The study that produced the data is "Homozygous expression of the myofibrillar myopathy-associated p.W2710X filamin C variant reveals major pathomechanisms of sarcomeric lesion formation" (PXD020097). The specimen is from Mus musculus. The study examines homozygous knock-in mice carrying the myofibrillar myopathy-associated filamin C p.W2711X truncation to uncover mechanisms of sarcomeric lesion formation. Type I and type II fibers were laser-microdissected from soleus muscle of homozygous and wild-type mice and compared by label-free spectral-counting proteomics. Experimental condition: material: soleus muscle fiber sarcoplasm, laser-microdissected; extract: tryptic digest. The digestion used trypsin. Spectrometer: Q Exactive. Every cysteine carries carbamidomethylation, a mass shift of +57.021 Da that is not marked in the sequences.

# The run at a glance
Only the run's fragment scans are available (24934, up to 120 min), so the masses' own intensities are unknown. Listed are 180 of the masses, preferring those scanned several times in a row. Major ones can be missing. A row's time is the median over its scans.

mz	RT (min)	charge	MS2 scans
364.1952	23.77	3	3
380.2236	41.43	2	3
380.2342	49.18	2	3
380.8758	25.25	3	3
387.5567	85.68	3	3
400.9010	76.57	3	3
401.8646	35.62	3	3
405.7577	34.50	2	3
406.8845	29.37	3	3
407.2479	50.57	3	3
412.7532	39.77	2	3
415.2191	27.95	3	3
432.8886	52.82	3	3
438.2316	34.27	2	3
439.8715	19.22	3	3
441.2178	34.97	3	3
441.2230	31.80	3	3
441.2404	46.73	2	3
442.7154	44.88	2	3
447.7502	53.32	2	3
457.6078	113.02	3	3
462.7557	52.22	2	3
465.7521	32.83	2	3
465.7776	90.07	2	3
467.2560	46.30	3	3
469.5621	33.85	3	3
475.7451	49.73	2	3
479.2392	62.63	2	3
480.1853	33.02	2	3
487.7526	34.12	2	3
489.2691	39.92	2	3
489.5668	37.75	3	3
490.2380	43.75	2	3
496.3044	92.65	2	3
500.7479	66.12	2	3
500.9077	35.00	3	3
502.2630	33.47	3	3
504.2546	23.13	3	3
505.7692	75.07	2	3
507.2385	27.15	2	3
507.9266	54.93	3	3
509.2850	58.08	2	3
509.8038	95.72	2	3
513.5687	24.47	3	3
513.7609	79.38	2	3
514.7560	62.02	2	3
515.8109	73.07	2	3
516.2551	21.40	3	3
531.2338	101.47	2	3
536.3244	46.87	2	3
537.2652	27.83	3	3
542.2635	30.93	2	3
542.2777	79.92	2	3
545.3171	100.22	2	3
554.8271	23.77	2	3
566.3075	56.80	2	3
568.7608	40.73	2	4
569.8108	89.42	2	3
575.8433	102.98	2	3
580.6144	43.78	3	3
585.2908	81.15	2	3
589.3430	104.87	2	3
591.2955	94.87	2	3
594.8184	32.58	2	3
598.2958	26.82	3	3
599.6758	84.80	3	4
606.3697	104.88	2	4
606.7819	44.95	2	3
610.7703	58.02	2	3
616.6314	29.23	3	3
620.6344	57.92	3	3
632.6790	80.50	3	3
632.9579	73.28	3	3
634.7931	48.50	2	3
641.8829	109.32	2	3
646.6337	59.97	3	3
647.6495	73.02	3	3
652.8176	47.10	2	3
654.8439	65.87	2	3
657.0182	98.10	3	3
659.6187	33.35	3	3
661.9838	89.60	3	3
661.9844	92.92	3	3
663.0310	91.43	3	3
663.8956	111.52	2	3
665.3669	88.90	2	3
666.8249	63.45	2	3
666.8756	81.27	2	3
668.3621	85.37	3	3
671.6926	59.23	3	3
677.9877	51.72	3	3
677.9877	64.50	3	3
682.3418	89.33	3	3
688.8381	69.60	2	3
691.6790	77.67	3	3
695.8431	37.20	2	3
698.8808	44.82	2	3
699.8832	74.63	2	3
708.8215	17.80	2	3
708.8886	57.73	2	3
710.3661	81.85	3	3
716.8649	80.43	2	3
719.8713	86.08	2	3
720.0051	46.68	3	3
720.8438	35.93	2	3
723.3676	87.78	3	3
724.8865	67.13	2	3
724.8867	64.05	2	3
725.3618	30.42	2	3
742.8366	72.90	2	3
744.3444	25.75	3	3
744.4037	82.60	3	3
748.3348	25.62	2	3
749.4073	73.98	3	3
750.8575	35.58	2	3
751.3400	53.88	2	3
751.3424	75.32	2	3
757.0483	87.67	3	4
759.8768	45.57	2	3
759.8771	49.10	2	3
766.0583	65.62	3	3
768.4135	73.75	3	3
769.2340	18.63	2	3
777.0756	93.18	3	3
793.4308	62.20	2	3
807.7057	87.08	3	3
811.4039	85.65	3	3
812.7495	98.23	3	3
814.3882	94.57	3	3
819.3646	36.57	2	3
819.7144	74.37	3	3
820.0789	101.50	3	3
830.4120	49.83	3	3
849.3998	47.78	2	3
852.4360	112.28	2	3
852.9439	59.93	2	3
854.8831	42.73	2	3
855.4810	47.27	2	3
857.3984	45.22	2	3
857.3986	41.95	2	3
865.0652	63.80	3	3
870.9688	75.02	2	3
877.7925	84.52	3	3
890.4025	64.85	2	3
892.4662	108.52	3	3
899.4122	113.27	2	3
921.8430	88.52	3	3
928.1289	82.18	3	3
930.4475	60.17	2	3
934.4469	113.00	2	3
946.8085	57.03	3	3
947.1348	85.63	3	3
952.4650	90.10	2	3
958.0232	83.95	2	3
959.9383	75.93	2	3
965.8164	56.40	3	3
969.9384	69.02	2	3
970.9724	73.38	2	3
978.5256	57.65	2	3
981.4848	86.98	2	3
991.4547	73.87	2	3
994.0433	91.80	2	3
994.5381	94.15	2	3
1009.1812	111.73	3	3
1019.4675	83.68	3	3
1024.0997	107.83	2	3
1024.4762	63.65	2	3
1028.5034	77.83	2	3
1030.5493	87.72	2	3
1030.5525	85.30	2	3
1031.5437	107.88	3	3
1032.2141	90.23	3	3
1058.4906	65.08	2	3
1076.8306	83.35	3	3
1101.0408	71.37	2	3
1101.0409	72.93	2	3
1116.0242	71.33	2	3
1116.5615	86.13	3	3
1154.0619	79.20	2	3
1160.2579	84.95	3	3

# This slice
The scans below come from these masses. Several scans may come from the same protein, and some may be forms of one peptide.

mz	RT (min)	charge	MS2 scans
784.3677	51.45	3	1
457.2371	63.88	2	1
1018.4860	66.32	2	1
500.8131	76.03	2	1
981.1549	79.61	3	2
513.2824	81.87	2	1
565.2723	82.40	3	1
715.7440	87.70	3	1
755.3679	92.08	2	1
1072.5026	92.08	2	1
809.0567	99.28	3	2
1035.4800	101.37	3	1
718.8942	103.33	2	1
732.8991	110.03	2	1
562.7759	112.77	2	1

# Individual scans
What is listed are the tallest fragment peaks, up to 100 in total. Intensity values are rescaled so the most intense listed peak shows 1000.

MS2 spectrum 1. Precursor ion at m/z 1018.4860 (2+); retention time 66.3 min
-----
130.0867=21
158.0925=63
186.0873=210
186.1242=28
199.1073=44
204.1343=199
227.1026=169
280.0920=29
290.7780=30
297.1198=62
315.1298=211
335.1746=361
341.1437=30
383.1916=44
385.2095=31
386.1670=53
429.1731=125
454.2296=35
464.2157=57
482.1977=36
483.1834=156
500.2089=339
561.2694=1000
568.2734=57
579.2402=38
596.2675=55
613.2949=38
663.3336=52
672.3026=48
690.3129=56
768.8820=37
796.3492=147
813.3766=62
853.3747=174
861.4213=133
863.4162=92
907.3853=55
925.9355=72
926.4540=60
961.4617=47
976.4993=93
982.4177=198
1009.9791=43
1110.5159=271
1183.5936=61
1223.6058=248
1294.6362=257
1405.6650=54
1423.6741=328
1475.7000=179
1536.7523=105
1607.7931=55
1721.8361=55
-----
Ion assignments: 130.0867 -> y_1-NH3 | 158.0925 -> a_2 | 186.0873 -> b_2 | 186.1242 -> y_2-H2O | 199.1073 -> internal EP-CO | 204.1343 -> y_2 | 227.1026 -> internal EP | 297.1198 -> b_3-H2O | 315.1298 -> b_3 | 335.1746 -> y_3 | 385.2095 -> internal AIEA | 386.1670 -> internal AENA | 429.1731 -> b_4 | 464.2157 -> y_4 | 482.1977 -> b_5-H2O | 483.1834 -> b_5-NH3 | 500.2089 -> b_5 | 561.2694 -> y_5 | 596.2675 -> b_6-NH3 | 613.2949 -> b_6 | 672.3026 -> y_6-H2O | 690.3129 -> y_6 | 768.8820 -> y_13++ | 796.3492 -> b_8-NH3 | 813.3766 -> b_8 | 853.3747 -> y_7 | 861.4213 -> y_15++ | 925.9355 -> y_16++ | 926.4540 -> b_9 | 961.4617 -> y_17++ | 982.4177 -> y_8 | 1009.9791 -> p-NH3++ | 1110.5159 -> y_9 | 1183.5936 -> b_11 | 1223.6058 -> y_10 | 1294.6362 -> y_11 | 1405.6650 -> y_12-H2O | 1423.6741 -> y_12 | 1475.7000 -> b_13 | 1536.7523 -> y_13 | 1607.7931 -> y_14 | 1721.8361 -> y_15
Peptide call: NAENAIEALKEYEPEMGK 0.99
From: Sarcoplasmic/endoplasmic reticulum calcium ATPase 1 (Atp2a1, Q8R429) (or a close relative)

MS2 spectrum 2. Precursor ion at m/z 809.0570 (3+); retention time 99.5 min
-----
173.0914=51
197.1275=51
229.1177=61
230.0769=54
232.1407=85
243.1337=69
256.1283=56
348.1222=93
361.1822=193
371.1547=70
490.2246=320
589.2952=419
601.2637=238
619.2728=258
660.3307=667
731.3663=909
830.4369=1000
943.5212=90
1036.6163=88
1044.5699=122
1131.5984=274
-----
Ion assignments: 173.0914 -> b_2 | 229.1177 -> internal VE | 230.0769 -> internal DN | 232.1407 -> y_2 | 348.1222 -> internal SEM | 361.1822 -> y_3 | 371.1547 -> b_4-H2O | 490.2246 -> y_4 | 589.2952 -> y_5 | 601.2637 -> b_6-H2O | 619.2728 -> b_6 | 660.3307 -> y_6 | 731.3663 -> y_7 | 830.4369 -> y_8 | 943.5212 -> y_9 | 1044.5699 -> y_10 | 1131.5984 -> y_11
Peptide call: TASEMVLADDNFSTIVAAVEEGR 0.99
From: Sarcoplasmic/endoplasmic reticulum calcium ATPase 1 (Atp2a1, Q8R429) (or a close relative)

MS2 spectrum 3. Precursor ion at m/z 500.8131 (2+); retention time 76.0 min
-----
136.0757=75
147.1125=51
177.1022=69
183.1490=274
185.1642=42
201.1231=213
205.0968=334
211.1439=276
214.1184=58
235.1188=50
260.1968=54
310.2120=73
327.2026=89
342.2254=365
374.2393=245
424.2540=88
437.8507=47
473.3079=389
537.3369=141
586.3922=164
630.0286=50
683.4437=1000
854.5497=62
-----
Ion assignments: 147.1125 -> y_1 | 177.1022 -> a_2 | 183.1490 -> internal LP-CO | 205.0968 -> b_2 | 211.1439 -> internal LP | 214.1184 -> internal VN | 260.1968 -> y_2 | 310.2120 -> internal PIV | 327.2026 -> internal IVN | 342.2254 -> y_6++ | 374.2393 -> y_3 | 424.2540 -> internal PIVN | 473.3079 -> y_4 | 537.3369 -> internal PIVNL | 586.3922 -> y_5 | 683.4437 -> y_6
Peptide call: FGLPIVNLK 0.99
From: Collagen alpha-1(XV) chain (Col15a1, O35206)

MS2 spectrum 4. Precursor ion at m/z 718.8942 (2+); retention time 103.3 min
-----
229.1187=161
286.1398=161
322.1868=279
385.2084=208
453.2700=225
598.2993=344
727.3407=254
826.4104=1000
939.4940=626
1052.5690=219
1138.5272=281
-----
Ion assignments: 229.1187 -> internal LD | 286.1398 -> internal GLD | 322.1868 -> y_2 | 385.2084 -> b_4 | 598.2993 -> y_4 | 727.3407 -> y_5 | 826.4104 -> y_6 | 939.4940 -> y_7 | 1052.5690 -> y_8
Peptide call: VGLDLLVEFEFR 0.99
From: Laminin subunit alpha-2 (Lama2, Q60675)

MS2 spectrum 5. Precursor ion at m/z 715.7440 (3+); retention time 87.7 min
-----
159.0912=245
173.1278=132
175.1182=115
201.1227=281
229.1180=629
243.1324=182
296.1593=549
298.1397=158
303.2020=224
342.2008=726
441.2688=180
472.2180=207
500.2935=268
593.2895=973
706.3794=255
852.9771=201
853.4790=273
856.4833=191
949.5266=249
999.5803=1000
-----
Ion assignments: 201.1227 -> a_2 | 229.1180 -> b_2 | 243.1324 -> internal EL | 296.1593 -> internal PPT | 298.1397 -> internal PAE | 303.2020 -> y_2 | 342.2008 -> b_3 | 441.2688 -> b_4 | 500.2935 -> y_9++ | 593.2895 -> internal PPTPAE | 852.9771 -> y_16++ | 853.4790 -> y_16++ isotope | 999.5803 -> y_9
Peptide call: VELVPPTPAEIPTAIQSVK(fo)K 0.30; alternatively VELVPPTPAEIPTAIQSVKK(fo) 0.05; alternatively something unlisted 0.65
Too few site-determining ions to place the modification firmly.
From: ATP synthase F(0) complex subunit g, mitochondrial (Atp5mg, Q9CPQ8), if the peptide is right

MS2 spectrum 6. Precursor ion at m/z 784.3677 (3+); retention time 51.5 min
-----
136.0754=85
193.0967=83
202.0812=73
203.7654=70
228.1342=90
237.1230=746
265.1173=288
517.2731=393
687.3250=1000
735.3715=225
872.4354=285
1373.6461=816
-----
Ion assignments: 136.0754 -> Y immonium | 202.0812 -> internal SN | 228.1342 -> internal NL | 237.1230 -> a_2 | 265.1173 -> b_2 | 517.2731 -> y_5 | 687.3250 -> y_13++ | 735.3715 -> y_7 | 872.4354 -> y_8 | 1373.6461 -> y_13
Peptide call: TYADSNLNVPSSTEHAFPSSAR 0.60; alternatively something unlisted 0.40
From: Cardiomyopathy-associated protein 5 (Cmya5, Q70KF4), if the peptide is right

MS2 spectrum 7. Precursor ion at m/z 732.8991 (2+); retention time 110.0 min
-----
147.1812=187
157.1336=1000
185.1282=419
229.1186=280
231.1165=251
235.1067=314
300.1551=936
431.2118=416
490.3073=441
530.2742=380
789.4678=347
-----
Ion assignments: 157.1336 -> a_2 | 185.1282 -> b_2 | 229.1186 -> internal LD | 231.1165 -> internal MV | 300.1551 -> b_3 | 431.2118 -> internal WLM | 490.3073 -> y_4 | 789.4678 -> y_6
Peptide call: ALDFTQWLMVLK 0.90
From: Sarcoplasmic/endoplasmic reticulum calcium ATPase 1 (Atp2a1, Q8R429)

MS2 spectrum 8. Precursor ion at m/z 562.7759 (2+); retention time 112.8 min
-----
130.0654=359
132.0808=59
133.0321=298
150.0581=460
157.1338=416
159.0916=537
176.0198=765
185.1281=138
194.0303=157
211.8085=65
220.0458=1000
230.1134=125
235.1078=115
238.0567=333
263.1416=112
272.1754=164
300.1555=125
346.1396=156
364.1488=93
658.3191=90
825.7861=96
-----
Compared with scan 7, the neutral mass is about 340.25 Da lighter. The peaks in common include that scan's b_2 and b_3. Shifted by that mass: scan 7's y_4 to 150.0581 (y_1 here).
Ion assignments: 150.0581 -> y_1 | 157.1338 -> a_2 | 159.0916 -> W immonium | 185.1281 -> b_2 | 263.1416 -> y_2 | 300.1555 -> b_3 | 346.1396 -> internal DFT-H2O | 364.1488 -> internal DFT | 658.3191 -> b_6-H2O
Peptide call: ALDFTQWLM 0.99
From: Sarcoplasmic/endoplasmic reticulum calcium ATPase 1 (Atp2a1, Q8R429)

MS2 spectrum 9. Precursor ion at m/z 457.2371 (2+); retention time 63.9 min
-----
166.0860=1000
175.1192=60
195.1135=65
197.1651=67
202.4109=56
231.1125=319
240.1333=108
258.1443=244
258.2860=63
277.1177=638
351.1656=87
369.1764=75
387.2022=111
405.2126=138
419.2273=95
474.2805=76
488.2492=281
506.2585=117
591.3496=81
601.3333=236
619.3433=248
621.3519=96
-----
Ion assignments: 166.0860 -> y_1 | 240.1333 -> b_2-H2O | 258.1443 -> b_2 | 277.1177 -> y_2-H2O | 387.2022 -> b_3-H2O | 405.2126 -> b_3 | 488.2492 -> b_4-H2O | 506.2585 -> b_4 | 591.3496 -> a_5 | 601.3333 -> b_5-H2O | 619.3433 -> b_5
Peptide call: KEFTLEF 0.98
From: Sarcoplasmic/endoplasmic reticulum calcium ATPase 1 (Atp2a1, Q8R429) (or a close relative)

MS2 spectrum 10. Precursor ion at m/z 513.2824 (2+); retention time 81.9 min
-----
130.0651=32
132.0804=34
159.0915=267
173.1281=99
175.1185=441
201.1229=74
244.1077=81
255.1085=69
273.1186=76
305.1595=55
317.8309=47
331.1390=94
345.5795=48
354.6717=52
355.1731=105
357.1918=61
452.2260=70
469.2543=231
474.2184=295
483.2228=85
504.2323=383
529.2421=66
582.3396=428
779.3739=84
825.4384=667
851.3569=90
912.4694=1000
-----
Ion assignments: 159.0915 -> W immonium | 173.1281 -> a_2 | 175.1185 -> y_1 | 201.1229 -> b_2 | 244.1077 -> internal GW | 305.1595 -> y_2-NH3 | 331.1390 -> internal SGW | 357.1918 -> internal GWL | 452.2260 -> y_3-NH3 | 469.2543 -> y_3 | 582.3396 -> y_4 | 825.4384 -> y_6 | 912.4694 -> y_7
Peptide call: ISGWLFFR 0.99
From: Sarcoplasmic/endoplasmic reticulum calcium ATPase 1 (Atp2a1, Q8R429) (or a close relative)

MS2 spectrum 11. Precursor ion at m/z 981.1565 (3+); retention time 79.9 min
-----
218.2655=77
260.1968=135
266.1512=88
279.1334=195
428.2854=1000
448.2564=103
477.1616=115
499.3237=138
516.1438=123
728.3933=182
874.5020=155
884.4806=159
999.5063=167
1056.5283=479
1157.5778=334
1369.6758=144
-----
Ion assignments: 260.1968 -> y_2 | 428.2854 -> y_4 | 499.3237 -> y_5 | 728.3933 -> y_7 | 874.5020 -> b_7 | 884.4806 -> y_9 | 999.5063 -> y_10 | 1056.5283 -> y_11 | 1157.5778 -> y_12
Peptide call: KIVEYLQSYDEITAMTGDGVNDAPALK 0.90
From: Sarcoplasmic/endoplasmic reticulum calcium ATPase 1 (Atp2a1, Q8R429)

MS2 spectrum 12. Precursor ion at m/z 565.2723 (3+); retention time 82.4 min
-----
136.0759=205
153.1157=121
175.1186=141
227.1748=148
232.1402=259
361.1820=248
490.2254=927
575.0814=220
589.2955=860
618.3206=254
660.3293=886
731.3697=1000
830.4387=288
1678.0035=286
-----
Compared with scan 2, this peptide measures about 731.35 Da lighter. The peaks in common include scan 2's y_2, y_3, y_4, y_5, y_6, y_7 and y_8.
Ion assignments: 175.1186 -> y_1 | 232.1402 -> y_2 | 361.1820 -> y_3 | 490.2254 -> y_4 | 589.2955 -> y_5 | 660.3293 -> y_6 | 731.3697 -> y_7 | 830.4387 -> y_8
Peptide call: ADDNFSTIVAAVEEGR 0.99
From: Sarcoplasmic/endoplasmic reticulum calcium ATPase 1 (Atp2a1, Q8R429) (or a close relative)

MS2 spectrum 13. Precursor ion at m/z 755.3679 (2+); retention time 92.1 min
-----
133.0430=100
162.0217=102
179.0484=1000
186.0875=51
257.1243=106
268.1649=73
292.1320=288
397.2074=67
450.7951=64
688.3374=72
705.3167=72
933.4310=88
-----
Ion assignments: 133.0430 -> C(cam) immonium | 179.0484 -> y_1 | 186.0875 -> internal GQ | 257.1243 -> b_3 | 292.1320 -> y_2 | 688.3374 -> y_6-H2O | 705.3167 -> b_7 | 933.4310 -> b_9
Peptide call: AGQYDGLVELATIC 0.90
From: Sarcoplasmic/endoplasmic reticulum calcium ATPase 1 (Atp2a1, Q8R429)

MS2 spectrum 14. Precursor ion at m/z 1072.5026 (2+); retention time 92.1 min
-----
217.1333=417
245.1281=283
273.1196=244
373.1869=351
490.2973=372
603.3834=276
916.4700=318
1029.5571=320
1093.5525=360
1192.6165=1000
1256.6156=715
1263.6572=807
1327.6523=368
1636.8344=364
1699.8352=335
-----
Ion assignments: 273.1196 -> internal GTN | 373.1869 -> internal PFQ | 490.2973 -> y_4 | 603.3834 -> y_5 | 916.4700 -> y_8-CH4SO | 1029.5571 -> y_9-CH4SO | 1093.5525 -> y_9 | 1192.6165 -> y_10-CH4SO | 1256.6156 -> y_10 | 1263.6572 -> y_11-CH4SO | 1327.6523 -> y_11 | 1699.8352 -> y_14
Peptide call: GDGTNPFQAYLDM(ox)DLTLTR 0.90
From: Reticulon-2 (Rtn2, O70622)

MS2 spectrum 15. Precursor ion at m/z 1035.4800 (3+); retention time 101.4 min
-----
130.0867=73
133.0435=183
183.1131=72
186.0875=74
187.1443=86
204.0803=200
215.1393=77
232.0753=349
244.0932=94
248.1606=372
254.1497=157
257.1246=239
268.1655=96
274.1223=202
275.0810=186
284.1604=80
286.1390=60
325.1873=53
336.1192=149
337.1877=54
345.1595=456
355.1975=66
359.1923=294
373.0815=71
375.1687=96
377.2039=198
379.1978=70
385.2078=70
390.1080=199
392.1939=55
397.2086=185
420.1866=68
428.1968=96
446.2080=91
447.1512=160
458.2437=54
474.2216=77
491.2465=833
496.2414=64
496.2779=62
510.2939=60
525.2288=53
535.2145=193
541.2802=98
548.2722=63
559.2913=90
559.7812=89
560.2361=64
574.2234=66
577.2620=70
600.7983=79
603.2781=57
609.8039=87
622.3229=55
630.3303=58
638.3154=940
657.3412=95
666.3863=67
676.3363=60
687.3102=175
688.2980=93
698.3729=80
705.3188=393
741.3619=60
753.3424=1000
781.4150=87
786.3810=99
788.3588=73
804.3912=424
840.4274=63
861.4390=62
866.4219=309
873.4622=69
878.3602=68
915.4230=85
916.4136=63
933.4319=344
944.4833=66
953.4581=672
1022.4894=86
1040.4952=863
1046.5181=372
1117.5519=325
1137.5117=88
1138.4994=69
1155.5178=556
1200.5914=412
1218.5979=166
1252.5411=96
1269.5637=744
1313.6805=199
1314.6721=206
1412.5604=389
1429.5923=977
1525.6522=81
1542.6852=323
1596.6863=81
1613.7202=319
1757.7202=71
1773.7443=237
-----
Compared with scan 13, the neutral mass is about 1594.70 Da heavier. The peaks in common include that scan's b_3, b_7 and b_9. Shifted by that mass: that scan's y_1 to 1773.7443 (y_15 here).
Ion assignments: 130.0867 -> y_1-NH3 | 133.0435 -> C(cam) immonium | 186.0875 -> internal GQ | 187.1443 -> internal TI-CO | 204.0803 -> internal CA-CO | 215.1393 -> internal TI | 232.0753 -> internal CA | 244.0932 -> internal NE | 248.1606 -> y_2 | 257.1246 -> b_3 | 274.1223 -> internal IC | 275.0810 -> internal CN | 286.1390 -> internal DGL | 336.1192 -> internal YDG | 345.1595 -> internal ICA | 359.1923 -> y_3-H2O | 375.1687 -> internal TIC | 377.2039 -> y_3 | 385.2078 -> internal DGLV | 390.1080 -> internal CND | 392.1939 -> a_4 | 420.1866 -> b_4 | 446.2080 -> internal ATIC | 458.2437 -> internal ICAL | 474.2216 -> y_4-NH3 | 491.2465 -> y_4 | 535.2145 -> b_5 | 574.2234 -> b_6-H2O | 638.3154 -> y_5 | 687.3102 -> b_7-H2O | 688.2980 -> b_7-NH3 | 705.3188 -> b_7 | 753.3424 -> y_6 | 786.3810 -> b_8-H2O | 804.3912 -> b_8 | 866.4219 -> y_7 | 915.4230 -> b_9-H2O | 916.4136 -> b_9-NH3 | 933.4319 -> b_9 | 953.4581 -> y_8 | 1022.4894 -> y_9-H2O | 1040.4952 -> y_9 | 1046.5181 -> b_10 | 1117.5519 -> b_11 | 1137.5117 -> y_10-H2O | 1138.4994 -> y_10-NH3 | 1155.5178 -> y_10 | 1200.5914 -> b_12-H2O | 1218.5979 -> b_12 | 1252.5411 -> y_11-NH3 | 1269.5637 -> y_11 | 1313.6805 -> b_13-H2O | 1412.5604 -> y_12-NH3 | 1429.5923 -> y_12 | 1525.6522 -> y_13-NH3 | 1542.6852 -> y_13 | 1596.6863 -> y_14-NH3 | 1613.7202 -> y_14 | 1773.7443 -> y_15
Peptide call: AGQYDGLVELATICALCNDSSLDFNETK 0.99
From: Sarcoplasmic/endoplasmic reticulum calcium ATPase 1 (Atp2a1, Q8R429)

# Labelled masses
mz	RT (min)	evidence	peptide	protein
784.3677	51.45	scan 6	TYADSNLNVPSSTEHAFPSSAR (uncertain)	Cmya5, if the peptide is right
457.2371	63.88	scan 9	KEFTLEF	Atp2a1 (or a close relative)
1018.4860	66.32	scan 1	NAENAIEALKEYEPEMGK	Atp2a1 (or a close relative)
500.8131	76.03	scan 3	FGLPIVNLK	Col15a1
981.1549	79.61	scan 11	KIVEYLQSYDEITAMTGDGVNDAPALK	Atp2a1
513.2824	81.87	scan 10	ISGWLFFR	Atp2a1 (or a close relative)
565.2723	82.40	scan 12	ADDNFSTIVAAVEEGR	Atp2a1 (or a close relative)
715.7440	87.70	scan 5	VELVPPTPAEIPTAIQSVK(fo)K (only a guess)	Atp5mg, if the peptide is right
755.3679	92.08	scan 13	AGQYDGLVELATIC	Atp2a1
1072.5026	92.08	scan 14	GDGTNPFQAYLDM(ox)DLTLTR	Rtn2
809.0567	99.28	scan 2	TASEMVLADDNFSTIVAAVEEGR	Atp2a1 (or a close relative)
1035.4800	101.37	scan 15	AGQYDGLVELATICALCNDSSLDFNETK	Atp2a1
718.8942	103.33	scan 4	VGLDLLVEFEFR	Lama2
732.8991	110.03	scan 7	ALDFTQWLMVLK	Atp2a1
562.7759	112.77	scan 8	ALDFTQWLM	Atp2a1

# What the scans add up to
- Scans 1, 2, 7, 8, 9, 10, 11, 12, 13 and 15: 10 peptides of Sarcoplasmic/endoplasmic reticulum calcium ATPase 1 (Atp2a1, Q8R429). These scans cover residues 111-128, 404-431, 481-487, 686-712, 729-751, 829-836 and 961-972 of its 994 residues. 5 of the peptides could also come from a close relative.